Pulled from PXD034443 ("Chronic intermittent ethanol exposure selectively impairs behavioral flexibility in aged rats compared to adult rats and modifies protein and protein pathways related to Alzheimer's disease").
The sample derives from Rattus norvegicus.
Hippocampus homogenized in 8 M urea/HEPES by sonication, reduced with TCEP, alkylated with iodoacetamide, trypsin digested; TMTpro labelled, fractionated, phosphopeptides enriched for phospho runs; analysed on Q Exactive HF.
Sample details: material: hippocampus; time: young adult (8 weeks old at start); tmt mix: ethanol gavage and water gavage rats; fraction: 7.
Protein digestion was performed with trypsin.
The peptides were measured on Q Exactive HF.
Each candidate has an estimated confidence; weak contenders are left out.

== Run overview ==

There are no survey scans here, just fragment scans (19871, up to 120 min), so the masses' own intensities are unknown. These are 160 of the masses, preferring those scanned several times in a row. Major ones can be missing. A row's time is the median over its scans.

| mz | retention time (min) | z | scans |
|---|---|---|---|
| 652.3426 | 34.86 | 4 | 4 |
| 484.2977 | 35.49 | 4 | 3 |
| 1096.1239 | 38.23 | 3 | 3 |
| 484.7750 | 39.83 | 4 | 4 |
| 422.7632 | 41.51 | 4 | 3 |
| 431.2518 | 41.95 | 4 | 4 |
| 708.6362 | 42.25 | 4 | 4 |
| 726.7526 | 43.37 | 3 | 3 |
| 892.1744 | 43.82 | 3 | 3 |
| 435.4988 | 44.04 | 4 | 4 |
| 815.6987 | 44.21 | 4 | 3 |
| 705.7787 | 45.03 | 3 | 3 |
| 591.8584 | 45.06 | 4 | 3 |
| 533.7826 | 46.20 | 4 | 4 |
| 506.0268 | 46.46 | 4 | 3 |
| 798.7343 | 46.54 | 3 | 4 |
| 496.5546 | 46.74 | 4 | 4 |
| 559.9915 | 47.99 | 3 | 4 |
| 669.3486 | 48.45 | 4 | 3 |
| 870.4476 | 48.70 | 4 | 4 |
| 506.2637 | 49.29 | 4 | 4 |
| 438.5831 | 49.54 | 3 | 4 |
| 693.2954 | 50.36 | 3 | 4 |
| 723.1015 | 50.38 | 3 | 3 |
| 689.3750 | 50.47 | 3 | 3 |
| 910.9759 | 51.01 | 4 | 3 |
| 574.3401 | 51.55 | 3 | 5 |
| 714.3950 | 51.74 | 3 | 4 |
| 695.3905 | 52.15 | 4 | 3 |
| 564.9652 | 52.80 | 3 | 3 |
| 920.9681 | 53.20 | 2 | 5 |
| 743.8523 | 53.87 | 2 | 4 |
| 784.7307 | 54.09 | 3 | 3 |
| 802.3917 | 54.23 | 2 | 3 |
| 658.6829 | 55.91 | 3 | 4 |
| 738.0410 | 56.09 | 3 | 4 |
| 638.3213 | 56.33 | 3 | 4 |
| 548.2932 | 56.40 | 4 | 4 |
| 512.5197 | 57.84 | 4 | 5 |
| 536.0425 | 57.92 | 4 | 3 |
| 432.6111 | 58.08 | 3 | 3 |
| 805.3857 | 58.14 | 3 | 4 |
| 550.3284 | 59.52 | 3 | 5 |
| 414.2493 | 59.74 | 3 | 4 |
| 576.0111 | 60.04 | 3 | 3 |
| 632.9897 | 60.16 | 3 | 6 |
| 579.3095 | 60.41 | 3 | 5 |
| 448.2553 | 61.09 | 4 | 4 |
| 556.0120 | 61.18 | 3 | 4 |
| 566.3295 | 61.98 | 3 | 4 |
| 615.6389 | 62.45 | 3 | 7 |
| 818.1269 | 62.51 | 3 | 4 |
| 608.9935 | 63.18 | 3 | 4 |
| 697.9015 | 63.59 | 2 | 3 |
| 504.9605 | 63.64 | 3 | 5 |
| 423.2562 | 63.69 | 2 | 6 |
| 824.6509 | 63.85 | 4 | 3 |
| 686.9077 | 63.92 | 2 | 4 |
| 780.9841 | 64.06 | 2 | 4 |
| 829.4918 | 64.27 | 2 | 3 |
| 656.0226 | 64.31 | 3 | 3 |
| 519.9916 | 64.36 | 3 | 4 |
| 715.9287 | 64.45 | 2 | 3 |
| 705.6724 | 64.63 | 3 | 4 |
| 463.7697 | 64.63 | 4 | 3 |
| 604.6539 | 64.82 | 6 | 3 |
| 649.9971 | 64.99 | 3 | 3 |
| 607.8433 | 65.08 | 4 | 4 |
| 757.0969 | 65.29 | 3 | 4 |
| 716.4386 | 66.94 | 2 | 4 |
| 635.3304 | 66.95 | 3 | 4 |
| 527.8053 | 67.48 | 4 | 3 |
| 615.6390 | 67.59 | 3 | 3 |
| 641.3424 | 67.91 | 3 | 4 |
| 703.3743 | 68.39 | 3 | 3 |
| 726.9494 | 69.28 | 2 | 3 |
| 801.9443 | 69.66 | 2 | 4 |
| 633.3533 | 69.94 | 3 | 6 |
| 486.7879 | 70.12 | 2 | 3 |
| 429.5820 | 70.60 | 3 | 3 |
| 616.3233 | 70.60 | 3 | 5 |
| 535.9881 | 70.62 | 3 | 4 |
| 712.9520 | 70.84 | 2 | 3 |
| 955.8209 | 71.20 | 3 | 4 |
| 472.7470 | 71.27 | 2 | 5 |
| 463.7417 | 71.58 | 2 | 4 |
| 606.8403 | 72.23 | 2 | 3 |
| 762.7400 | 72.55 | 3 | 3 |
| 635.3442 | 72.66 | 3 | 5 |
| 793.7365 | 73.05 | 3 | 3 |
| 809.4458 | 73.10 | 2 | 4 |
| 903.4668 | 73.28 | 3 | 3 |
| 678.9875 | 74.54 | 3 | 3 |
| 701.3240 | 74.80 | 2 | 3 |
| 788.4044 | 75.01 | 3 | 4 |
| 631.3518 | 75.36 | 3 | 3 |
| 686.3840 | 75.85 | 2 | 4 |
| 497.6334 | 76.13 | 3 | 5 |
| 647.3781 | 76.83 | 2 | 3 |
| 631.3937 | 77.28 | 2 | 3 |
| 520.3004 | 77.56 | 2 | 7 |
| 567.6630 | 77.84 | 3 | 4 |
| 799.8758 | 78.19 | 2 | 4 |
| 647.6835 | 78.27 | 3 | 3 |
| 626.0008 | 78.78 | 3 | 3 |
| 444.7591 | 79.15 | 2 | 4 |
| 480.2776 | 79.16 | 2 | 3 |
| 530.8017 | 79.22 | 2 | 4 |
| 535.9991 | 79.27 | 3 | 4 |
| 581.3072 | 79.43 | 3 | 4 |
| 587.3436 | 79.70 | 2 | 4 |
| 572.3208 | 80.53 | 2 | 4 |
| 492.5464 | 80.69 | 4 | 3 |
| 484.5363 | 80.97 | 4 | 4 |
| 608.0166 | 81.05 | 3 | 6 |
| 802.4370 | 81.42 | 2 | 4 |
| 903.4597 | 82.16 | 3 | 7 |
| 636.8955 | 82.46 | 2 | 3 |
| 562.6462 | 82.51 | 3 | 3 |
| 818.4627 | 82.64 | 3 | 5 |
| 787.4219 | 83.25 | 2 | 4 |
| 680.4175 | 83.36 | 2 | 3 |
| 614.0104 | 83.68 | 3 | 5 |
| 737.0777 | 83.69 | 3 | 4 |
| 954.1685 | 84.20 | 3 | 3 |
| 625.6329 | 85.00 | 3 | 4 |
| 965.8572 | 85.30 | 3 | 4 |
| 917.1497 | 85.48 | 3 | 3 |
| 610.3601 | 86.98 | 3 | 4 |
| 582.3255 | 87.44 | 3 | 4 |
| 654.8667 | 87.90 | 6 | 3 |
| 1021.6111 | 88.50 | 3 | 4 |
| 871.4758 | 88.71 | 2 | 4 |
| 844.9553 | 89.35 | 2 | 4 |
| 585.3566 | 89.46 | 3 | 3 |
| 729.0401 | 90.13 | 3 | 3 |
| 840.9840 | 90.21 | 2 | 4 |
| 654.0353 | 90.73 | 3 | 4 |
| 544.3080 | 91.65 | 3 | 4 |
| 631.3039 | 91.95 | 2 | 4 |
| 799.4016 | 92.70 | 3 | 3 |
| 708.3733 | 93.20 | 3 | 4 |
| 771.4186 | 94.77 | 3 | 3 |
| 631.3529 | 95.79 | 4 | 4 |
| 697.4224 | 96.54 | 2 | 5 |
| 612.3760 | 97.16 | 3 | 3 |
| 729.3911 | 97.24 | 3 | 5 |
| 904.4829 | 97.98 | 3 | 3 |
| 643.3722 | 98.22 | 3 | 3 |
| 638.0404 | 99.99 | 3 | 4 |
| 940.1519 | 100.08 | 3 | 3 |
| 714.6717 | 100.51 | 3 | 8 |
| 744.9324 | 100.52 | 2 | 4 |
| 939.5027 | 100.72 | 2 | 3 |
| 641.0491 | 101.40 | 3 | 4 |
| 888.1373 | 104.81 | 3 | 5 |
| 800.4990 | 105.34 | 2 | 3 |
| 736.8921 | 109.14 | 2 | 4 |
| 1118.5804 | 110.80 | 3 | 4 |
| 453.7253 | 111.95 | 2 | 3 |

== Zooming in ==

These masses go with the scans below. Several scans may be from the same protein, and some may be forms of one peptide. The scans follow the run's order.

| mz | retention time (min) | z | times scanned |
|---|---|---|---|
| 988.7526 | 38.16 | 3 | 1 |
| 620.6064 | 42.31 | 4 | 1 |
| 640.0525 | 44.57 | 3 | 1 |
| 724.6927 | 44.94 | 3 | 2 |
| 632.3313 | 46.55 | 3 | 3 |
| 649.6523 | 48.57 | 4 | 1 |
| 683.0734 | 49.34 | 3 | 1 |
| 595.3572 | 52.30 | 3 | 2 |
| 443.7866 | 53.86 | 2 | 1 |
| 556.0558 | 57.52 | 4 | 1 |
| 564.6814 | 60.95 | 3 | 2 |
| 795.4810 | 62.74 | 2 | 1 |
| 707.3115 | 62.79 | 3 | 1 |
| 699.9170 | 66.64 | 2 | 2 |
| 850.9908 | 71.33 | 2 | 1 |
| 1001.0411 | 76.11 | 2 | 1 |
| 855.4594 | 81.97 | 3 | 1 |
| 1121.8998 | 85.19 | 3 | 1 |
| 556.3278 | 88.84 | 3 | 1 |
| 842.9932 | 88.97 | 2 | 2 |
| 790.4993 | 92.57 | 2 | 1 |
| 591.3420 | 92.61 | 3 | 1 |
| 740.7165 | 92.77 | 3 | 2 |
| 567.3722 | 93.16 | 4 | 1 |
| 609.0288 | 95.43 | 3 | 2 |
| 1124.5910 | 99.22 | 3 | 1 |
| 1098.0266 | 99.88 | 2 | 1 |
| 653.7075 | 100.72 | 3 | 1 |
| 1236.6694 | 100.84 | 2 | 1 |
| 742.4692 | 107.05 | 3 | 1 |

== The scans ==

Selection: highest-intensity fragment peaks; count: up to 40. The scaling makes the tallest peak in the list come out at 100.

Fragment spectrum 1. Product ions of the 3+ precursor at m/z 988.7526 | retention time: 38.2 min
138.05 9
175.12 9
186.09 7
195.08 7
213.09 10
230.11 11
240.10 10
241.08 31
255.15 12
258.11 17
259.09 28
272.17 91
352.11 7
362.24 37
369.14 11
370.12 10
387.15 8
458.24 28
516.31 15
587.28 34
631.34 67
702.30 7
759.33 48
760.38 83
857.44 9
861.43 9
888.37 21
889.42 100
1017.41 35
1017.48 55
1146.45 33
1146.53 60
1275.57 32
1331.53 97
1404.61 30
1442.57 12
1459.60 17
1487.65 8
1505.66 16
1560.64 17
Fragment ions: y1 = 175.12 | y2 = 272.17 | y4 = 458.24 | y5 = 587.28 | y6 = 702.30 | y7 = 759.33 | y8 = 888.37 | y9 = 1017.41 | y10 = 1146.45 | y12 = 1331.53 | y13 = 1459.60 | y14 = 1560.64 | b1 = 362.24 | b3 = 516.31 | b4 = 631.34 | b5 = 760.38 | b6 = 889.42 | b7 = 1017.48 | b8 = 1146.53 | b9 = 1275.57 | b10 = 1404.61 | b11 = 1505.66 | y2-17 = 255.15 | y13-17 = 1442.57 | b11-18 = 1487.65 | a6 = 861.43 | int. QG = 186.09 | int. TQ = 230.11 | int. EQ-18 = 240.10 | int. EE-18 = 241.08 | int. EQ = 258.11 | int. EE = 259.09 | int. EEQ-18 = 369.14 | int. EEQ = 387.15
Peptide: [+304.2071]-GPGDEEQEEETQGQEEEGDEGEPR
Confidence: 99%
Alternative assignments: -
Source protein: E3 ubiquitin-protein ligase RNF167 (Rnf167, Q5XIL0)

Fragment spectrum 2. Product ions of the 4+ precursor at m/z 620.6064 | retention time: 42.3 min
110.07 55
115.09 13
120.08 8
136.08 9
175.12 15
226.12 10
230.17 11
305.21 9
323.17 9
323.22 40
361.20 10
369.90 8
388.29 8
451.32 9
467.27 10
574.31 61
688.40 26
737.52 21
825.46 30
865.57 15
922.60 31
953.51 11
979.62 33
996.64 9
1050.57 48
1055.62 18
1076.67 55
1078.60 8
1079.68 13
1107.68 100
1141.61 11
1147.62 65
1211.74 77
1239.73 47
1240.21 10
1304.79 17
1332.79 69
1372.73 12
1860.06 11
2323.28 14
Fragment ions: y1 = 175.12 | y6 = 688.40 | y7 = 825.46 | y8 = 953.51 | y9 = 1050.57 | y10 = 1147.62 | y10^2 = 574.31 | y12 = 1372.73 | b1 = 737.52 | b2 = 865.57 | b3 = 979.62 | b4 = 1107.68 | b6 = 1332.79 | a4 = 1079.68 | a6 = 1304.79 | p^2 = 1240.21 | int. QP = 226.12 | int. PQP = 323.17 | H immonium = 110.07 | intact tag = 305.21
Peptide: [+304.2071]-K[+304.2071]QNQPQPPQHLALSER
Confidence: 99%
Alternative assignments: -
Source protein: Proline-rich protein 3 (Prr3, Q6MG07)

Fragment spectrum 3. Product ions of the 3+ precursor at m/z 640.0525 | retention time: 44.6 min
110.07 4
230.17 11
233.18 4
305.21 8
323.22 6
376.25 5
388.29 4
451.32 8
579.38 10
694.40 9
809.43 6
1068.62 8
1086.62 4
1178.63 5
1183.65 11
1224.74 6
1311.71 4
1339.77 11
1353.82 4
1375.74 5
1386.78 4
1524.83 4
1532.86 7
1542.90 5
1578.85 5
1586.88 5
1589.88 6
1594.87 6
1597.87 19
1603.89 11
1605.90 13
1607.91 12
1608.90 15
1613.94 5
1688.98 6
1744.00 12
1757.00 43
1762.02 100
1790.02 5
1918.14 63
Fragment ions: y1 = 451.32 | y2 = 579.38 | y3 = 694.40 | y4 = 809.43 | y8 = 1542.90 | b1 = 376.25 | b6 = 1224.74 | b7 = 1339.77 | p = 1918.14 | intact tag = 305.21
Peptide: [+304.2071]-ASTLK[+304.2071]DDQK[+304.2071]
Confidence: 90%
Alternative assignments: -
Source protein: Trafficking protein particle complex subunit 11 (Trappc11, D3ZHI8)

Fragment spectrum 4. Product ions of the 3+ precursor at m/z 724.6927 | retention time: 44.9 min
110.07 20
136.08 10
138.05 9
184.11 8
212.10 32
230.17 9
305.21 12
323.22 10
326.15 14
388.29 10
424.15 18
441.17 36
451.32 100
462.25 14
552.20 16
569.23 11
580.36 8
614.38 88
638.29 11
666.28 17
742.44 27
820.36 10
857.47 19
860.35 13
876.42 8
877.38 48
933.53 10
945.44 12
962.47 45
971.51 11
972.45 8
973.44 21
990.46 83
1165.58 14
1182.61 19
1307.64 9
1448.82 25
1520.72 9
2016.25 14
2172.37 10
Fragment ions: y1 = 451.32 | y2 = 614.38 | y3 = 742.44 | y4 = 857.47 | y5 = 971.51 | y7 = 1182.61 | b2 = 212.10 | b4 = 462.25 | b7 = 820.36 | b8 = 877.38 | b9 = 990.46 | y7-17 = 1165.58 | b8-17 = 860.35 | b9-18 = 972.45 | b9-17 = 973.44 | a2 = 184.11 | a9 = 962.47 | int. PNN = 326.15 | int. PNND = 441.17 | int. PNNDQ = 569.23 | H immonium = 110.07 | Y immonium = 136.08 | intact tag = 305.21
Peptide: NPLHNEDGLPNNDQYK[+304.2071]
Confidence: 99%
Alternative assignments: -
Source protein: Glutamate receptor ionotropic, NMDA 2A (Grin2a, Q00959)

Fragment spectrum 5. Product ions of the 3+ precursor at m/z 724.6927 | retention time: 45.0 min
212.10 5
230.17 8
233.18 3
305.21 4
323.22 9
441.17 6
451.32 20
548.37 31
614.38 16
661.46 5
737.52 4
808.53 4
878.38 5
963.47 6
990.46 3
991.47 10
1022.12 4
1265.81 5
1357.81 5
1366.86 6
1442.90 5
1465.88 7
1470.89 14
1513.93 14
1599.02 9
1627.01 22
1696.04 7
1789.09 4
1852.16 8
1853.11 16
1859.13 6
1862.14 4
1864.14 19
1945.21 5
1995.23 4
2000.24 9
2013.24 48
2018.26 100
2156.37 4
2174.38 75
The same precursor as scan 4 and at about the same time. Shared peaks include scan 4's b2, b9, y1 and y2.
Fragment ions: y1 = 451.32 | y2 = 614.38 | b2 = 212.10 | b9 = 990.46 | intact tag = 305.21
Peptide: NPLHNEDGLPNNDQYK[+304.2071]
Confidence: 75%
Alternative assignments: other, probability 25%
Source protein: Glutamate receptor ionotropic, NMDA 2A (Grin2a, Q00959), if the peptide is right

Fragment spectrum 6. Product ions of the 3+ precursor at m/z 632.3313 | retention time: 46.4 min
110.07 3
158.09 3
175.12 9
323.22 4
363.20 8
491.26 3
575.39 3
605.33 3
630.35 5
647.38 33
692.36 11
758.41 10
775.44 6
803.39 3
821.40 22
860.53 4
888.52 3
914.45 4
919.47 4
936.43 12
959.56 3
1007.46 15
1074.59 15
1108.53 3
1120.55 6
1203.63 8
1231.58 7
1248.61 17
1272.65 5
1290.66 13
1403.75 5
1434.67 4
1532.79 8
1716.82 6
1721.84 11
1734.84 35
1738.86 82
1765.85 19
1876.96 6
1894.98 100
Fragment ions: y1 = 175.12 | y3 = 363.20 | y5 = 605.33 | y6 = 692.36 | y7 = 821.40 | y8 = 936.43 | y9 = 1007.46 | y10 = 1120.55 | y11 = 1248.61 | y13 = 1434.67 | b3 = 647.38 | b4 = 775.44 | b5 = 888.52 | b6 = 959.56 | b7 = 1074.59 | b8 = 1203.63 | b9 = 1290.66 | b10 = 1403.75 | b11 = 1532.79 | y1-17 = 158.09 | y7-18 = 803.39 | y11-17 = 1231.58 | b3-17 = 630.35 | b4-17 = 758.41 | b9-18 = 1272.65 | a5 = 860.53 | p = 1894.98
Peptide: [+304.2071]-RADQLADESLESTR
Confidence: 99%
Alternative assignments: -
Source protein: Synaptosomal-associated protein 25 (Snap25, P60881)

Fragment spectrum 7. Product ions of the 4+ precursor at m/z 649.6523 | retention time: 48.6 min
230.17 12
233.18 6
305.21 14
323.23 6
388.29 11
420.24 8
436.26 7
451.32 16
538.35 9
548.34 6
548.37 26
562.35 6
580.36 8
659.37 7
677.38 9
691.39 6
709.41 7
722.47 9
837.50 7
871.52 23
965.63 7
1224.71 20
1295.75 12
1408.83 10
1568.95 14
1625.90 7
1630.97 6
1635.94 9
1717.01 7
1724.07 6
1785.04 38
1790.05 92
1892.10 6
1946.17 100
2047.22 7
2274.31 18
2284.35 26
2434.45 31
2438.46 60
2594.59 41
Fragment ions: y1 = 451.32 | y2 = 548.37 | y5 = 871.52 | y5^2 = 436.26 | y9 = 1630.97 | b3 = 965.63 | intact tag = 305.21
Peptide: [+304.2071]-EVK[+304.2071]PETK[+304.2071]PPEPK[+304.2071]
Confidence: 90%
Alternative assignments: -
Source protein: Gamma-aminobutyric acid receptor subunit alpha-1 (Gabra1, P62813)

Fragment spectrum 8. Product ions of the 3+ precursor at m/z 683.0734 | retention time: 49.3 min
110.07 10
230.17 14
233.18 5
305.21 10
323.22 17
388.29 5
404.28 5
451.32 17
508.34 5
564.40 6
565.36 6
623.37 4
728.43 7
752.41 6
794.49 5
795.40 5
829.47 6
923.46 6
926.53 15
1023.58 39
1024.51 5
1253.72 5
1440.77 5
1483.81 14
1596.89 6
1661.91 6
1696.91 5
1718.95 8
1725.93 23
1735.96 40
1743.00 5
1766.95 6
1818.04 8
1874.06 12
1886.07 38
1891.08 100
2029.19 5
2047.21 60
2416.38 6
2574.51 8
Fragment ions: y1 = 451.32 | y2 = 564.40 | y4 = 794.49 | b1 = 404.28 | b5 = 1253.72 | b7 = 1483.81 | b8 = 1596.89 | p = 2047.21 | intact tag = 305.21
Peptide: [+304.2071]-VK[+304.2071]EC[+57.0215]QTELK[+304.2071]
Confidence: 90%
Alternative assignments: -
Source protein: DNA repair protein RAD50 (Rad50, Q9JIL8)

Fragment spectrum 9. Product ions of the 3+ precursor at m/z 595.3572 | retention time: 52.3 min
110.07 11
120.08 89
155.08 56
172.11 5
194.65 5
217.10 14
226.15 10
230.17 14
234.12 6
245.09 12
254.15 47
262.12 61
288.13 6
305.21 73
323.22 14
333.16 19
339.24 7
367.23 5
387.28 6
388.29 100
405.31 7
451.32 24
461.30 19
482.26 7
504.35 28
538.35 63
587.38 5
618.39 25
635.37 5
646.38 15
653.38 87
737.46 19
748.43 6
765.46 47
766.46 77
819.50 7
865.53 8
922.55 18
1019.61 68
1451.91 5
Fragment ions: y1 = 451.32 | y2 = 538.35 | y3 = 653.38 | y4 = 766.46 | y5 = 865.53 | y6 = 922.55 | y7 = 1019.61 | y8 = 1451.91 | b2 = 262.12 | b3 = 333.16 | b4 = 765.46 | y3-18 = 635.37 | b2-17 = 245.09 | b4-17 = 748.43 | a2 = 234.12 | a4 = 737.46 | int. PG = 155.08 | int. PGV = 254.15 | int. PGVI = 367.23 | int. PGVID = 482.26 | int. AK[+304.2071] = 504.35 | int. K[+304.2071]PG = 587.38 | int. NAK[+304.2071] = 618.39 | F immonium = 120.08 | intact tag = 305.21
Peptide: FNAK[+304.2071]PGVIDSK[+304.2071]
Confidence: 99%
Alternative assignments: -
Source protein: Disks large homolog 2 (Dlg2, Q63622)

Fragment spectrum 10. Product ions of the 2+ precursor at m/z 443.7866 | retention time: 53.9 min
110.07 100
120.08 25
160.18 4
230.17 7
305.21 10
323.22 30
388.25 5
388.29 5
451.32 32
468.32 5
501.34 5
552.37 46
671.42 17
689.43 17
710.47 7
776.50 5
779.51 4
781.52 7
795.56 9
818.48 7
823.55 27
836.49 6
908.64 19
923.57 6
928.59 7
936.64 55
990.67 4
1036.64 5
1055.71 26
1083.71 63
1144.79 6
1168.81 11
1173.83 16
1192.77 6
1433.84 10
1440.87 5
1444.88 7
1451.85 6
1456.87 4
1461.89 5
Fragment ions: no assignments
Peptide: no confident match

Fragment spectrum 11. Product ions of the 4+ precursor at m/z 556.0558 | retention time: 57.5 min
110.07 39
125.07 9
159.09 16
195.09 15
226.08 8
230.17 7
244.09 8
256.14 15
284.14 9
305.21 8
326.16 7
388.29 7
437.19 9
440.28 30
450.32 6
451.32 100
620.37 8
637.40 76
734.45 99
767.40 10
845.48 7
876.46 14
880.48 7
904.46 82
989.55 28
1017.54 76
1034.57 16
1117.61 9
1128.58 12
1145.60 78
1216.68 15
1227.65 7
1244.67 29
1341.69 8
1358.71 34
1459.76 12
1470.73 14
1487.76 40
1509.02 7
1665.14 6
Fragment ions: y1 = 451.32 | y2 = 637.40 | y3 = 734.45 | b5 = 904.46 | b6 = 1017.54 | b7 = 1145.60 | b8 = 1244.67 | b9 = 1358.71 | b10 = 1487.76 | y2-17 = 620.37 | y4-18 = 845.48 | b7-17 = 1128.58 | b8-17 = 1227.65 | b9-17 = 1341.69 | b10-17 = 1470.73 | a5 = 876.46 | a6 = 989.55 | a7 = 1117.61 | a8 = 1216.68 | a10 = 1459.76 | int. NE-18 = 226.08 | int. NE = 244.09 | int. PW-28 = 256.14 | int. PW = 284.14 | H immonium = 110.07 | W immonium = 159.09 | intact tag = 305.21
Peptide: [+304.2071]-HGNQYIQVNEPWK[+304.2071]
Confidence: 99%
Alternative assignments: -
Source protein: Methionine--tRNA ligase, cytoplasmic (Mars1, D3Z941)

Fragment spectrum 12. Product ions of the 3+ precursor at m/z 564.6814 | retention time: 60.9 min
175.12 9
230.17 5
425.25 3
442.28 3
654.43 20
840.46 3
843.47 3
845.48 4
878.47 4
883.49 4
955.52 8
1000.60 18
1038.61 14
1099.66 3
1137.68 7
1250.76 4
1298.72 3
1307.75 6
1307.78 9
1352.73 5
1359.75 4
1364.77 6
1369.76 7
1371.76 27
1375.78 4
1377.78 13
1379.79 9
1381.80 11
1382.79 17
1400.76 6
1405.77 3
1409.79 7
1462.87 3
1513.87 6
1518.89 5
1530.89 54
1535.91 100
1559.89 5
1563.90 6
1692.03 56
Fragment ions: y1 = 175.12 | y4 = 442.28 | y6 = 654.43 | y9 = 955.52 | b4 = 1038.61 | b5 = 1137.68 | b6 = 1250.76 | b7 = 1307.78 | y4-17 = 425.25 | p = 1692.03
Peptide: [+304.2071]-K[+304.2071]GEDVLGPLR
Confidence: 99%
Alternative assignments: -
Source protein: Methionine--tRNA ligase, cytoplasmic (Mars1, D3Z941)

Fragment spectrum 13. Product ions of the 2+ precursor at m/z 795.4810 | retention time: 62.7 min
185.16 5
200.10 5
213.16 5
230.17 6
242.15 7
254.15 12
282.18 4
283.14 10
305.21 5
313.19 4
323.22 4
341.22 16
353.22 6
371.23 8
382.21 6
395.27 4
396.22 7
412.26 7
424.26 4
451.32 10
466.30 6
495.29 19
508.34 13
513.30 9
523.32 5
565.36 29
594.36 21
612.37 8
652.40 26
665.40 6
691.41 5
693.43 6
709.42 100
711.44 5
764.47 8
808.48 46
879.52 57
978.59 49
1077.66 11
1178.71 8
Fragment ions: y1 = 451.32 | y2 = 508.34 | y3 = 565.36 | y4 = 652.40 | y5 = 709.42 | y6 = 808.48 | y7 = 879.52 | y8 = 978.59 | y9 = 1077.66 | y10 = 1178.71 | b2 = 213.16 | b3 = 341.22 | b4 = 412.26 | b5 = 513.30 | b6 = 612.37 | b7 = 711.44 | y5-18 = 691.41 | b5-18 = 495.29 | b6-18 = 594.36 | b7-18 = 693.43 | b8-18 = 764.47 | a2 = 185.16 | int. QA = 200.10 | int. LQ = 242.15 | int. LQA = 313.19 | int. ATVV = 371.23 | intact tag = 305.21
Peptide: VLQATVVAVGSGGK[+304.2071]
Confidence: 99%
Alternative assignments: -
Source protein: 10 kDa heat shock protein, mitochondrial (Hspe1, P26772)

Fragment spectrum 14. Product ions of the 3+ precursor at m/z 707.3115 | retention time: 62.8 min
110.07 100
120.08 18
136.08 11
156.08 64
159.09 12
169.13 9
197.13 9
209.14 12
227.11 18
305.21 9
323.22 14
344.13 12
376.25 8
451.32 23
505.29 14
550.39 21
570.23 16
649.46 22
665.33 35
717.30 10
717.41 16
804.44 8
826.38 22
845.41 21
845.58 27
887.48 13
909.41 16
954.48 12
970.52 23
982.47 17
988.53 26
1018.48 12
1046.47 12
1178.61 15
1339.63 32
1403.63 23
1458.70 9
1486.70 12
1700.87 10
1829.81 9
Fragment ions: y1 = 156.08 | y2 = 227.11 | y5 = 570.23 | y6 = 717.30 | b1 = 376.25 | b2 = 505.29 | b3 = 665.33 | b5 = 909.41 | b6 = 1046.47 | b9 = 1403.63 | b5-64 = 845.41 | b6-64 = 982.47 | b9-64 = 1339.63 | b10-64 = 1486.70 | b13-64 = 1829.81 | a6 = 1018.48 | int. PMD = 344.13 | H immonium = 110.07 | F immonium = 120.08 | intact tag = 305.21
Peptide: [+304.2071]-AEC[+57.0215]PM[+15.9949]HLEDFPMDAH
Confidence: 90%
Alternative assignments: [+304.2071]-AEC[+57.0215]P[+15.9949]MHLEDFPMDAH, probability 10%
The doubt is over which residue is modified.
Source protein: Gamma-aminobutyric acid receptor subunit alpha-1 (Gabra1, P62813) (or a close relative)

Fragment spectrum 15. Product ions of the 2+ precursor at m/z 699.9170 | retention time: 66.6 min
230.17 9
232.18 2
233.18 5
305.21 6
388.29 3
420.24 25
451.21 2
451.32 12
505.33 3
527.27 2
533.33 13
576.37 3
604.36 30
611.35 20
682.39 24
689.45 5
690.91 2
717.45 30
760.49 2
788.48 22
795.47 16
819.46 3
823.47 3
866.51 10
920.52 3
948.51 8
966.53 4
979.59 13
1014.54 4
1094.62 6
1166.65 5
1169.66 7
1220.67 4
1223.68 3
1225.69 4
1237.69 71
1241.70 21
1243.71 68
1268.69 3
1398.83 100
Fragment ions: y1 = 451.32 | y2 = 611.35 | y3 = 682.39 | y4 = 795.47 | y5 = 866.51 | y6 = 979.59 | b1 = 420.24 | b2 = 533.33 | b3 = 604.36 | b4 = 717.45 | b5 = 788.48 | b6 = 948.51 | a2 = 505.33 | a3 = 576.37 | a4 = 689.45 | a5 = 760.49 | a6 = 920.52 | p-18^2 = 690.91 | p = 1398.83 | intact tag = 305.21
Peptide: [+304.2071]-DLALAC[+57.0215]K[+304.2071]
Confidence: 99%
Alternative assignments: -
Source protein: Hsc70-interacting protein (St13, A0A8I6A6M6)

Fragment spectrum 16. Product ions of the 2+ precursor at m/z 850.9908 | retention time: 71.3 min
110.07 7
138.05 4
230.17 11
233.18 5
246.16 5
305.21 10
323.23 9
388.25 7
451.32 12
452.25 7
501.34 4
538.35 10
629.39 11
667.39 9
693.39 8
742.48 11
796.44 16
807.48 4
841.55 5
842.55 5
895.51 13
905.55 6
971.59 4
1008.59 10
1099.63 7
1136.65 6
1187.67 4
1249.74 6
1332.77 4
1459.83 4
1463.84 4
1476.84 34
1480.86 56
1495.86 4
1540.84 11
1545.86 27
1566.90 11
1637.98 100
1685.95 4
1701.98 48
Fragment ions: y1 = 451.32 | y2 = 538.35 | y3 = 667.39 | y4 = 796.44 | y5 = 895.51 | y6 = 1008.59 | y7 = 1136.65 | y8 = 1249.74 | b1 = 452.25 | b3 = 693.39 | b5 = 905.55 | b2-64 = 501.34 | b3-64 = 629.39 | b4-64 = 742.48 | b5-64 = 841.55 | b7-64 = 1099.63 | intact tag = 305.21 | b5-64 M+1 = 842.55
Peptide: [+304.2071]-M[+15.9949]LQLVEESK[+304.2071]
Confidence: 99%
Alternative assignments: -
Source protein: Synaptosomal-associated protein 25 (Snap25, P60881)

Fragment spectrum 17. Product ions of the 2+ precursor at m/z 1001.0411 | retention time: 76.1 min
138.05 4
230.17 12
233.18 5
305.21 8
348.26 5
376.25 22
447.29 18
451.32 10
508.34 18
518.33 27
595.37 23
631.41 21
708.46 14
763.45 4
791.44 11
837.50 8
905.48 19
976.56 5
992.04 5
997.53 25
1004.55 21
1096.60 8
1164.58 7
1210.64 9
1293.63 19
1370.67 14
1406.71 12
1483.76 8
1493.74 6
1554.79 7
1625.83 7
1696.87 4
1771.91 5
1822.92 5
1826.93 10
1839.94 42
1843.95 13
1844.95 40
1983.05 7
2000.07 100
Fragment ions: y1 = 451.32 | y2 = 508.34 | y3 = 595.37 | y4 = 708.46 | y5 = 837.50 | y6 = 997.53 | y7 = 1096.60 | y8 = 1210.64 | y9 = 1370.67 | y10 = 1483.76 | y11 = 1554.79 | y12 = 1625.83 | b1 = 376.25 | b2 = 447.29 | b3 = 518.33 | b4 = 631.41 | b5 = 791.44 | b6 = 905.48 | b7 = 1004.55 | b8 = 1164.58 | b9 = 1293.63 | b10 = 1406.71 | b11 = 1493.74 | a1 = 348.26 | a5 = 763.45 | a7 = 976.56 | p-18^2 = 992.04 | intact tag = 305.21
Peptide: [+304.2071]-AAALC[+57.0215]NVC[+57.0215]ELSGK[+304.2071]
Confidence: 99%
Alternative assignments: -
Source protein: Trafficking protein particle complex subunit 11 (Trappc11, D3ZHI8)

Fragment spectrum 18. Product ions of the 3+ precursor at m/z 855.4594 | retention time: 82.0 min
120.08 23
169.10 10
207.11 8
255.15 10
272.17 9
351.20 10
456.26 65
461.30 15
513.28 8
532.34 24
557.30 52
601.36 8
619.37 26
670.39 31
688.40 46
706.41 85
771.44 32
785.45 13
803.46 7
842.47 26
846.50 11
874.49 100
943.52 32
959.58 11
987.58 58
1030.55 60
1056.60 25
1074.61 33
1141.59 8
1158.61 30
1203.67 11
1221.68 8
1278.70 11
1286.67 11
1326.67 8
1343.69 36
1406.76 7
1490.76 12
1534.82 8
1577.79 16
Fragment ions: y2 = 272.17 | y4 = 456.26 | y5 = 557.30 | y6 = 670.39 | y7 = 771.44 | y8 = 842.47 | y9 = 943.52 | y10 = 1030.55 | y11 = 1158.61 | y12 = 1286.67 | y13 = 1343.69 | y14 = 1490.76 | y15 = 1577.79 | b2 = 461.30 | b3 = 532.34 | b4 = 619.37 | b5 = 706.41 | b6 = 803.46 | b7 = 874.49 | b8 = 987.58 | b9 = 1074.61 | b10 = 1221.68 | b11 = 1278.70 | b12 = 1406.76 | b13 = 1534.82 | y2-17 = 255.15 | y11-17 = 1141.59 | y13-17 = 1326.67 | b4-18 = 601.36 | b5-18 = 688.40 | b6-18 = 785.45 | b9-18 = 1056.60 | b10-18 = 1203.67 | a7 = 846.50 | a8 = 959.58 | int. PA = 169.10 | F immonium = 120.08
Peptide: [+304.2071]-GVASSPAISFGQQSTATLTPSPR
Confidence: 99%
Alternative assignments: -
Source protein: Roundabout guidance receptor 2 (Robo2, A0ABK0LCL0)

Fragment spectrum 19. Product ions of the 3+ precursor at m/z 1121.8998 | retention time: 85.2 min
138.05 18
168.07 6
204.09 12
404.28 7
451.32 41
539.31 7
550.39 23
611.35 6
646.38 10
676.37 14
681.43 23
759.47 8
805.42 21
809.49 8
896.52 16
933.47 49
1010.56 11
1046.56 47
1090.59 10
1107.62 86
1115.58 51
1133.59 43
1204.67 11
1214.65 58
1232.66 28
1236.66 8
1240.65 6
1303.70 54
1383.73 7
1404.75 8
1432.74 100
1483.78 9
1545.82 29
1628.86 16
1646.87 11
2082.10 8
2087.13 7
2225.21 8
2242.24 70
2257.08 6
Fragment ions: y1 = 451.32 | y2 = 550.39 | y3 = 681.43 | y4 = 809.49 | y5 = 896.52 | y6 = 1010.56 | y7 = 1107.62 | y8 = 1236.66 | y9 = 1383.73 | b2 = 539.31 | b3 = 676.37 | b4 = 805.42 | b5 = 933.47 | b6 = 1046.56 | b7 = 1133.59 | b8 = 1232.66 | b9 = 1303.70 | b10 = 1432.74 | b11 = 1545.82 | b12 = 1646.87 | b17 = 2257.08 | y7-17 = 1090.59 | b7-18 = 1115.58 | b8-18 = 1214.65 | b12-18 = 1628.86 | a8 = 1204.67 | a10 = 1404.75
Peptide: [+304.2071]-AYHEQLSVAEITSSC[+57.0215]FEPNSQMVK[+304.2071]
Confidence: 99%
Alternative assignments: -
Source protein: Tubulin alpha-8 chain (Tuba8, Q6AY56)

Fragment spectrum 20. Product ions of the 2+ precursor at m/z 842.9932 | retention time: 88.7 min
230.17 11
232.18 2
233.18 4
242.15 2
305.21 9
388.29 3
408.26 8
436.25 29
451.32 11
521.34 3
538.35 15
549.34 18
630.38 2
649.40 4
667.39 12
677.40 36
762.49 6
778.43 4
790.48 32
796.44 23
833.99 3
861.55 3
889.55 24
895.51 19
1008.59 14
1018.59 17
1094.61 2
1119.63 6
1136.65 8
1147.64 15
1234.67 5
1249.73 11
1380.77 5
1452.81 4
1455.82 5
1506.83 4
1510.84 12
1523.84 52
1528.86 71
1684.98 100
Compared with scan 16, this peptide measures about 16.00 Da lighter. Recurring here: that scan's y1, y2, y3, y4, y5, y6, y7 and y8. Shifted by that mass: scan 16's b1 to 436.25, b3 to 677.40, b5 to 889.55.
Fragment ions: y1 = 451.32 | y2 = 538.35 | y3 = 667.39 | y4 = 796.44 | y5 = 895.51 | y6 = 1008.59 | y7 = 1136.65 | y8 = 1249.73 | b1 = 436.25 | b2 = 549.34 | b3 = 677.40 | b4 = 790.48 | b5 = 889.55 | b6 = 1018.59 | b7 = 1147.64 | b8 = 1234.67 | y4-18 = 778.43 | y7-17 = 1119.63 | a1 = 408.26 | a2 = 521.34 | a3 = 649.40 | a4 = 762.49 | a5 = 861.55 | p-18^2 = 833.99 | p = 1684.98 | int. LQ = 242.15 | intact tag = 305.21
Peptide: [+304.2071]-MLQLVEESK[+304.2071]
Confidence: 99%
Alternative assignments: -
Source protein: Synaptosomal-associated protein 25 (Snap25, P60881)

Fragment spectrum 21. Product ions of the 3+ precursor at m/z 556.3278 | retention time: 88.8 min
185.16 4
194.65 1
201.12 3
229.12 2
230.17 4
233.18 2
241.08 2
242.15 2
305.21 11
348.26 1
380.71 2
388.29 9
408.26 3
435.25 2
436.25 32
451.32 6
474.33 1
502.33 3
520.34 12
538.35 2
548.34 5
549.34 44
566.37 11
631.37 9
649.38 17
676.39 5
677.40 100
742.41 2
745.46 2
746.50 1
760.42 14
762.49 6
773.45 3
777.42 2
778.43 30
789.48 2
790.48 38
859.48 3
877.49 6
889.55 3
Relative to scan 20, this peptide measures about 18.01 Da lighter. Recurring here: scan 20's b1, b2, b3, b4, b5 and y1. Moved by the same mass: that scan's y2 to 520.34, y3 to 649.38, y4 to 778.43, y5 to 877.49.
Fragment ions: y1 = 451.32 | y2 = 520.34 | y3 = 649.38 | y4 = 778.43 | y5 = 877.49 | b1 = 436.25 | b2 = 549.34 | b3 = 677.40 | b4 = 790.48 | b5 = 889.55 | y2-18 = 502.33 | y3-18 = 631.37 | y4-18 = 760.42 | y4-18^2 = 380.71 | y5-18 = 859.48 | b4-17 = 773.45 | a1 = 408.26 | a4 = 762.49 | int. VE-28 = 201.12 | int. VE = 229.12 | int. LQ = 242.15 | intact tag = 305.21
Peptide: [+304.2071]-MLQLVEES[-18.0106]K[+304.2071]
Confidence: 75%
Alternative assignments: [+304.2071]-MLQLVEE[-18.0106]SK[+304.2071], probability 10%
The doubt is over which residue is modified.
Source protein: Synaptosomal-associated protein 25 (Snap25, P60881)

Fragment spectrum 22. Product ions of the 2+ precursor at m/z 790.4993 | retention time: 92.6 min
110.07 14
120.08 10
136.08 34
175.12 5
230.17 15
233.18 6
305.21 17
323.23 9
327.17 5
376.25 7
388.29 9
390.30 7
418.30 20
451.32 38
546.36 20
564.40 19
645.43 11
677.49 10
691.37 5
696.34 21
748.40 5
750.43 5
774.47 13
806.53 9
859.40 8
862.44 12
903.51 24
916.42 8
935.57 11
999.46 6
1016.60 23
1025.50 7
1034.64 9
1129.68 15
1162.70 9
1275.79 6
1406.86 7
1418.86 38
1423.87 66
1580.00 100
Fragment ions: y1 = 451.32 | y2 = 564.40 | y3 = 677.49 | y4 = 806.53 | y5 = 935.57 | y6 = 1034.64 | y7 = 1162.70 | b1 = 418.30 | b2 = 546.36 | b3 = 645.43 | b4 = 774.47 | b5 = 903.51 | b6 = 1016.60 | b7 = 1129.68 | a1 = 390.30 | p = 1580.00 | intact tag = 305.21
Peptide: [+304.2071]-LQVEEILK[+304.2071]
Confidence: 80%
Alternative assignments: [+304.2071]-LQVEELLK[+304.2071], probability 15%
The sequence fits with Ile and with Leu.
Source protein: Importin-13 (Ipo13, A0A8I6ADX9)

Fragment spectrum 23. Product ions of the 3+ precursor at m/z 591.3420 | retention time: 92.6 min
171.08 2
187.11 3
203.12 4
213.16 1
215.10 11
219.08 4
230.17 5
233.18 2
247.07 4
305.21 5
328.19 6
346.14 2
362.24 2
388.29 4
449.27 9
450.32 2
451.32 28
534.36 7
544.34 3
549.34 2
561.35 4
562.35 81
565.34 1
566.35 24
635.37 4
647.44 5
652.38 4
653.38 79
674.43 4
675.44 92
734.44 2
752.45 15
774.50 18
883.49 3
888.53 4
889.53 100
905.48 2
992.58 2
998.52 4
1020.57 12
Fragment ions: y1 = 451.32 | y2 = 566.35 | y3 = 653.38 | y4 = 752.45 | y5 = 883.49 | y6 = 998.52 | b1 = 362.24 | b2 = 449.27 | b3 = 562.35 | b4 = 675.44 | b5 = 774.50 | b6 = 889.53 | b7 = 1020.57 | y3-18 = 635.37 | y4-18 = 734.44 | b3-18 = 544.34 | a3 = 534.36 | a4 = 647.44 | a7 = 992.58 | int. VS = 187.11 | int. IV = 213.16 | int. VD = 215.10 | int. DM-28 = 219.08 | int. DM = 247.07 | int. IVD = 328.19 | int. VDM = 346.14 | intact tag = 305.21
Peptide: [+304.2071]-GSLIVDMVSDK[+304.2071]
Confidence: 99%
Alternative assignments: -
Source protein: Glutamate receptor ionotropic, NMDA 2A (Grin2a, Q00959)

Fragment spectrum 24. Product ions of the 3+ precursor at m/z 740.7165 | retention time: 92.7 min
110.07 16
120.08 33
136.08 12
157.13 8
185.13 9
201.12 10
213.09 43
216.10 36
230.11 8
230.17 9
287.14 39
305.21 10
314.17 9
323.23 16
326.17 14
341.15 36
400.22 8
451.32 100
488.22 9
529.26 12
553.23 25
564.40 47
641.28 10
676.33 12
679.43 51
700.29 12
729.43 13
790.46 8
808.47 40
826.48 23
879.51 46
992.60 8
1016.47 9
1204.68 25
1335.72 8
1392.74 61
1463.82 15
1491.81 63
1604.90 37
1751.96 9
Fragment ions: y1 = 451.32 | y2 = 564.40 | y3 = 679.43 | y4 = 808.47 | y5 = 879.51 | y6 = 992.60 | y8 = 1204.68 | b2 = 216.10 | b3 = 287.14 | b4 = 400.22 | b5 = 529.26 | b6 = 676.33 | b9 = 1016.47 | y4-18 = 790.46 | int. AL-28 = 157.13 | int. AL = 185.13 | int. PD = 213.09 | int. ALE = 314.17 | int. PDI = 326.17 | int. PDQ = 341.15 | int. FPDQ = 488.22 | int. PDQPD = 553.23 | int. PDIAED = 641.28 | F immonium = 120.08 | intact tag = 305.21
Peptide: SQALEFPDQPDIAEDLK[+304.2071]
Confidence: 99%
Alternative assignments: -
Source protein: Calcium/calmodulin-dependent protein kinase kinase 2 (Camkk2, O88831)

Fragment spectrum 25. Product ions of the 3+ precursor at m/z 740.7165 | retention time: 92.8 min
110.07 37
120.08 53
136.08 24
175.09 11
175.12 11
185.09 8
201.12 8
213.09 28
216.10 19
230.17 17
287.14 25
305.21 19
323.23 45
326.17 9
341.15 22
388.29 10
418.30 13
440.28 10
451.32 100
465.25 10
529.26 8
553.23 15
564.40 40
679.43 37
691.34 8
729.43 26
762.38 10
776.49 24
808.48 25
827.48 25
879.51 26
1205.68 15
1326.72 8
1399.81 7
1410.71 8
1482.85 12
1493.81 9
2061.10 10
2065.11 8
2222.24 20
Same precursor as scan 24 and at about the same time. Shared peaks include scan 24's b2, b3, b5, y1, y2, y3, y4 and y5.
Fragment ions: y1 = 451.32 | y2 = 564.40 | y3 = 679.43 | y4 = 808.48 | y5 = 879.51 | b2 = 216.10 | b3 = 287.14 | b5 = 529.26 | int. PD-28 = 185.09 | int. PD = 213.09 | int. PDI = 326.17 | int. PDQ = 341.15 | int. PDQPD = 553.23 | F immonium = 120.08 | intact tag = 305.21
Peptide: SQALEFPDQPDIAEDLK[+304.2071]
Confidence: 99%
Alternative assignments: -
Source protein: Calcium/calmodulin-dependent protein kinase kinase 2 (Camkk2, O88831)

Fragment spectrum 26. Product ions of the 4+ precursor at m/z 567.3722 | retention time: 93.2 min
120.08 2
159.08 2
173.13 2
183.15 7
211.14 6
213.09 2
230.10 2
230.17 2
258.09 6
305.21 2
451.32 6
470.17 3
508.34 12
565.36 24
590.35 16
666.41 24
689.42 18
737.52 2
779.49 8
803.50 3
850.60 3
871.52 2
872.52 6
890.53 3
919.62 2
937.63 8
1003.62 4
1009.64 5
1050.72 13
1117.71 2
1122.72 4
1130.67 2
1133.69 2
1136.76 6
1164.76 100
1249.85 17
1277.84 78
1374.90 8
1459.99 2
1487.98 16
Fragment ions: y1 = 451.32 | y2 = 508.34 | y3 = 565.36 | y4 = 666.41 | y5 = 779.49 | b1 = 737.52 | b2 = 850.60 | b3 = 937.63 | b4 = 1050.72 | b5 = 1164.76 | b6 = 1277.84 | b7 = 1374.90 | b8 = 1487.98 | b3-18 = 919.62 | a5 = 1136.76 | a6 = 1249.85 | a8 = 1459.99 | int. TG = 159.08 | int. IP-28 = 183.15 | int. IP = 211.14 | intact tag = 305.21
Peptide: [+304.2071]-K[+304.2071]LSLNIPIITGGK[+304.2071]
Confidence: 99%
Alternative assignments: -
Source protein: Ras-specific guanine nucleotide-releasing factor 1 (Rasgrf1, P28818)

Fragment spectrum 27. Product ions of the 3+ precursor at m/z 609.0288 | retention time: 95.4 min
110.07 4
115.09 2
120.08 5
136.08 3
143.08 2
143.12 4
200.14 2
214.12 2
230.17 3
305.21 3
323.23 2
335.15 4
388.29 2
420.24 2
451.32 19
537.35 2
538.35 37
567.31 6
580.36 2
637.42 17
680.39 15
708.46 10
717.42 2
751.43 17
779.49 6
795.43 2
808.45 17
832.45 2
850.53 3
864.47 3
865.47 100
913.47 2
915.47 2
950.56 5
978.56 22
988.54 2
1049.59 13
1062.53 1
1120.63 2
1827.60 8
Fragment ions: y1 = 451.32 | b2 = 567.31 | b3 = 680.39 | b4 = 808.45 | F immonium = 120.08 | intact tag = 305.21
Peptide: [+304.2071]-FDLQDLPLQK[+304.2071]
Confidence: 55%
Alternative assignments: other, probability 45%
Source protein: Densin 13T-5 (B8Q4G1), if the peptide is right

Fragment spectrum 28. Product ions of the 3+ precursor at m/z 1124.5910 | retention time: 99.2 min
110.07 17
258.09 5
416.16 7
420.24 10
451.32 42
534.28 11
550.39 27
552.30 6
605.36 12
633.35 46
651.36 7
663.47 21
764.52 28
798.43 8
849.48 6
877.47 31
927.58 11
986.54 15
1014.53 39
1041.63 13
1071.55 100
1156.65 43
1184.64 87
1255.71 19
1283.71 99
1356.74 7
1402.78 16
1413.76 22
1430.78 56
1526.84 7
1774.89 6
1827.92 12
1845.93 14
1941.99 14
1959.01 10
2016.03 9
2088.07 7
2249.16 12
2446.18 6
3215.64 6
Fragment ions: y1 = 451.32 | y2 = 550.39 | y3 = 663.47 | y4 = 764.52 | y5 = 927.58 | y6 = 1041.63 | y7 = 1156.65 | y9 = 1356.74 | y10 = 1413.76 | y11 = 1526.84 | y15 = 1941.99 | b1 = 420.24 | b2 = 534.28 | b3 = 633.35 | b5 = 877.47 | b6 = 1014.53 | b7 = 1071.55 | b8 = 1184.64 | b9 = 1283.71 | b10 = 1430.78 | b13 = 1774.89 | b14 = 1845.93 | b15 = 1959.01 | b16 = 2016.03 | b14-18 = 1827.92 | a3 = 605.36 | a5 = 849.48 | a6 = 986.54 | a9 = 1255.71 | a10 = 1402.78 | int. PC[+57.0215] = 258.09 | int. PC[+57.0215]SA = 416.16 | int. PFHGL = 552.30 | int. PFHGLV = 651.36 | H immonium = 110.07
Peptide: [+304.2071]-DNVPFHGLVFPC[+57.0215]SALGAEDNYTLVK[+304.2071]
Confidence: 99%
Alternative assignments: -
Source protein: Methionine--tRNA ligase, cytoplasmic (Mars1, D3Z941)

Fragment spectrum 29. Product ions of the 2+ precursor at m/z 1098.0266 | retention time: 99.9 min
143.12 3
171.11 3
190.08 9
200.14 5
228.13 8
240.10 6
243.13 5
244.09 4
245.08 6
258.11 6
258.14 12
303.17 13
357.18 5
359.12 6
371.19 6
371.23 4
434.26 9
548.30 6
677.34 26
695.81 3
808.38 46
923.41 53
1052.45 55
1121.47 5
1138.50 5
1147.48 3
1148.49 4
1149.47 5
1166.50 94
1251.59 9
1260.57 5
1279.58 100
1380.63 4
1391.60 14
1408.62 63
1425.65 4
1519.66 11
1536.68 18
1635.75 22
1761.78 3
Fragment ions: y2 = 190.08 | y3 = 303.17 | y16 = 1761.78 | b1 = 434.26 | b2 = 548.30 | b3 = 677.34 | b4 = 808.38 | b5 = 923.41 | b6 = 1052.45 | b7 = 1166.50 | b8 = 1279.58 | b9 = 1408.62 | b10 = 1536.68 | b11 = 1635.75 | b7-18 = 1148.49 | b7-17 = 1149.47 | b9-17 = 1391.60 | b10-17 = 1519.66 | a7 = 1138.50 | a8 = 1251.59 | a9 = 1380.63 | int. GI-28 = 143.12 | int. GI = 171.11 | int. NL-28 = 200.14 | int. NL = 228.13 | int. EQ-18 = 240.10 | int. LE = 243.13 | int. NE = 244.09 | int. DE = 245.08 | int. EQ = 258.11 | int. SGI = 258.14 | int. ENL = 357.18 | int. DEN = 359.12 | int. LEQ = 371.19 | int. SGII = 371.23
Peptide: [+304.2071]-ENEMDENLEQVSGIIGN
Confidence: 99%
Alternative assignments: -
Source protein: Synaptosomal-associated protein 25 (Snap25, P60881)

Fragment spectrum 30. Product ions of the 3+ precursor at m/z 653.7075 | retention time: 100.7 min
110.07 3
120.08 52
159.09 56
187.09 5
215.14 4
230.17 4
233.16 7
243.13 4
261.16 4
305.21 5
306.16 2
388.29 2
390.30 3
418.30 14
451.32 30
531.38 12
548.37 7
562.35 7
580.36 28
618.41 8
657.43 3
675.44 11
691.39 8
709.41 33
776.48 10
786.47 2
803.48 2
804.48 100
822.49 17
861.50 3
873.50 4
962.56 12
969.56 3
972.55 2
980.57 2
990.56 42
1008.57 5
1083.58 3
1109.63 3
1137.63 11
Fragment ions: y1 = 451.32 | y2 = 580.36 | y3 = 709.41 | y4 = 822.49 | y5 = 969.56 | b1 = 418.30 | b2 = 531.38 | b3 = 618.41 | b4 = 675.44 | b5 = 804.48 | b6 = 990.56 | b7 = 1137.63 | y2-18 = 562.35 | y3-18 = 691.39 | b4-18 = 657.43 | b5-18 = 786.47 | b6-18 = 972.55 | a1 = 390.30 | a5 = 776.48 | a6 = 962.56 | a7 = 1109.63 | int. LE-28 = 215.14 | int. FL-28 = 233.16 | int. LE = 243.13 | int. FL = 261.16 | F immonium = 120.08 | W immonium = 159.09 | intact tag = 305.21
Peptide: [+304.2071]-IISGEWFLEEK[+304.2071]
Confidence: 99%
Alternative assignments: -
Source protein: Synaptotagmin-like protein 5 (Sytl5, Q812E4)

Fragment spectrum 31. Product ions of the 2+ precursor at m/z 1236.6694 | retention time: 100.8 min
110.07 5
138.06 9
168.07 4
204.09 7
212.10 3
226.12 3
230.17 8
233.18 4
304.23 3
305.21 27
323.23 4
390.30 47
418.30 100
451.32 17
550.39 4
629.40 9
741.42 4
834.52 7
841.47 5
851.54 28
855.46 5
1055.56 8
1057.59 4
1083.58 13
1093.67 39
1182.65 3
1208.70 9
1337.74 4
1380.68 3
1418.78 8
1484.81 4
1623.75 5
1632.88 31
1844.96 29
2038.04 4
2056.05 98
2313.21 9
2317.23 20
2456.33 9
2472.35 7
Fragment ions: y1 = 451.32 | y10 = 1418.78 | b1 = 418.30 | y15-17 = 2038.04 | a1 = 390.30 | intact tag = 305.21
Peptide: [+304.2071]-ITFC[+57.0215]IDPSLGLNEEQK[+304.2071]
Confidence: 45%
Alternative assignments: other, probability 55%
Source protein: Isobutyryl-CoA dehydrogenase, mitochondrial (Acad8, A0A8I5ZQL5), if the peptide is right

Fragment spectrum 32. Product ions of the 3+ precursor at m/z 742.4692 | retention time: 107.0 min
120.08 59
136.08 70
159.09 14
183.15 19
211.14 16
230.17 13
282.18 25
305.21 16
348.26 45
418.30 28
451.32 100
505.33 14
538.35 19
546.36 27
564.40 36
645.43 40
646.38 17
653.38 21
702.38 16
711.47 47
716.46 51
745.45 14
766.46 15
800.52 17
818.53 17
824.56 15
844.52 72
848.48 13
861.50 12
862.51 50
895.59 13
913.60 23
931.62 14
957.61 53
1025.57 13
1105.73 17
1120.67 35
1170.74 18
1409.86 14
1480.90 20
Fragment ions: y1 = 451.32 | y2 = 564.40 | y3 = 711.47 | y4 = 824.56 | y5 = 895.59 | y7 = 1105.73 | b1 = 418.30 | b2 = 546.36 | b3 = 645.43 | b4 = 716.46 | b5 = 844.52 | b6 = 957.61 | b7 = 1120.67 | int. PI-28 = 183.15 | int. PI = 211.14 | int. PIA = 282.18 | F immonium = 120.08 | Y immonium = 136.08 | intact tag = 305.21
Peptide: [+304.2071]-LQVAQLYPIAIFIK[+304.2071]
Confidence: 99%
Alternative assignments: -
Source protein: Disks large homolog 2 (Dlg2, Q63622)

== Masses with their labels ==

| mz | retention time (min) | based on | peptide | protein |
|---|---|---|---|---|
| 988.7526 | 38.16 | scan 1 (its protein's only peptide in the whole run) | [+304.2071]-GPGDEEQEEETQGQEEEGDEGEPR | Rnf167 (rests on one peptide) |
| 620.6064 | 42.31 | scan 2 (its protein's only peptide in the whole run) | [+304.2071]-K[+304.2071]QNQPQPPQHLALSER | Prr3 (rests on one peptide) |
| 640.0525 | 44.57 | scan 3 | [+304.2071]-ASTLK[+304.2071]DDQK[+304.2071] | Trappc11 |
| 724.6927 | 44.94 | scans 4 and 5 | NPLHNEDGLPNNDQYK[+304.2071] | Grin2a |
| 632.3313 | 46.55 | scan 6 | [+304.2071]-RADQLADESLESTR | Snap25 |
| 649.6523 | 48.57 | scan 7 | [+304.2071]-EVK[+304.2071]PETK[+304.2071]PPEPK[+304.2071] | Gabra1 |
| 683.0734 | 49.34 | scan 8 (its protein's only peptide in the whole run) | [+304.2071]-VK[+304.2071]EC[+57.0215]QTELK[+304.2071] | Rad50 (rests on one peptide) |
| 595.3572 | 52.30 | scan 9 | FNAK[+304.2071]PGVIDSK[+304.2071] | Dlg2 |
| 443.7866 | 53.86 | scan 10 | unlabelled | - |
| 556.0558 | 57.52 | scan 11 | [+304.2071]-HGNQYIQVNEPWK[+304.2071] | Mars1 |
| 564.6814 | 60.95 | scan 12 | [+304.2071]-K[+304.2071]GEDVLGPLR | Mars1 |
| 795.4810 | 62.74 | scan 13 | VLQATVVAVGSGGK[+304.2071] | Hspe1 |
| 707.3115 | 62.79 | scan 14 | [+304.2071]-AEC[+57.0215]PM[+15.9949]HLEDFPMDAH (site uncertain) | Gabra1 (or a close relative) |
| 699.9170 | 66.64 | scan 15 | [+304.2071]-DLALAC[+57.0215]K[+304.2071] | St13 |
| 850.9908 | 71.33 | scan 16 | [+304.2071]-M[+15.9949]LQLVEESK[+304.2071] | Snap25 |
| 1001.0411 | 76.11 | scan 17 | [+304.2071]-AAALC[+57.0215]NVC[+57.0215]ELSGK[+304.2071] | Trappc11 |
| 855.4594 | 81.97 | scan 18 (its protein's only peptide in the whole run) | [+304.2071]-GVASSPAISFGQQSTATLTPSPR | Robo2 (rests on one peptide) |
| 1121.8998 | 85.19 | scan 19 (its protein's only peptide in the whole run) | [+304.2071]-AYHEQLSVAEITSSC[+57.0215]FEPNSQMVK[+304.2071] | Tuba8 (rests on one peptide) |
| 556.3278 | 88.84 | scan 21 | [+304.2071]-MLQLVEES[-18.0106]K[+304.2071] (site uncertain) | Snap25 |
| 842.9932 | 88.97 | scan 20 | [+304.2071]-MLQLVEESK[+304.2071] | Snap25 |
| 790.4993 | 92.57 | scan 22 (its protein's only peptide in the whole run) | [+304.2071]-LQVEEILK[+304.2071] (I or L uncertain) | Ipo13 (rests on one peptide) |
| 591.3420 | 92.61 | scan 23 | [+304.2071]-GSLIVDMVSDK[+304.2071] | Grin2a |
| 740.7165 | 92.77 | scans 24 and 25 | SQALEFPDQPDIAEDLK[+304.2071] | Camkk2 |
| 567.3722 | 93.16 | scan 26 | [+304.2071]-K[+304.2071]LSLNIPIITGGK[+304.2071] | Rasgrf1 |
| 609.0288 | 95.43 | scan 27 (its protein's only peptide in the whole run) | [+304.2071]-FDLQDLPLQK[+304.2071] (uncertain) | Densin 13T-5 (B8Q4G1), if the peptide is right (rests on one peptide) |
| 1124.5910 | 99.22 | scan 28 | [+304.2071]-DNVPFHGLVFPC[+57.0215]SALGAEDNYTLVK[+304.2071] | Mars1 |
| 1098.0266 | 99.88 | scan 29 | [+304.2071]-ENEMDENLEQVSGIIGN | Snap25 |
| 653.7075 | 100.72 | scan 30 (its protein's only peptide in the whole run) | [+304.2071]-IISGEWFLEEK[+304.2071] | Sytl5 (rests on one peptide) |
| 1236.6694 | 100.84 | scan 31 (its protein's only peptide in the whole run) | [+304.2071]-ITFC[+57.0215]IDPSLGLNEEQK[+304.2071] (only a guess) | Acad8, if the peptide is right (rests on one peptide) |
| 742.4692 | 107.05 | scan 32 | [+304.2071]-LQVAQLYPIAIFIK[+304.2071] | Dlg2 |

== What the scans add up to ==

- Scans 3 and 17: 2 peptides of Trafficking protein particle complex subunit 11 (Trappc11, D3ZHI8). These scans cover residues 158-170 and 523-531 of its 1193 residues.
- Scans 4 and 23: 2 peptides of Glutamate receptor ionotropic, NMDA 2A (Grin2a, Q00959). These scans cover residues 928-938 and 1170-1185 of its 1464 residues. Scan 5 may belong here too.
- Scans 6, 16, 20, 21 and 29: 3 peptides of Synaptosomal-associated protein 25 (Snap25, P60881). These scans cover residues 17-30, 32-40 and 143-159 of its 206 residues.
- Scans 7 and 14: 2 peptides of Gamma-aminobutyric acid receptor subunit alpha-1 (Gabra1, P62813). These scans cover residues 163-177 and 398-409 of its 455 residues. 1 of the peptides could also come from a close relative.
- Scans 9 and 32: 2 peptides of Disks large homolog 2 (Dlg2, Q63622). These scans cover residues 615-625 and 766-779 of its 852 residues.
- Scans 11, 12 and 28: 3 peptides of Methionine--tRNA ligase, cytoplasmic (Mars1, D3Z941). These scans cover residues 109-118, 557-581 and 716-728 of its 979 residues.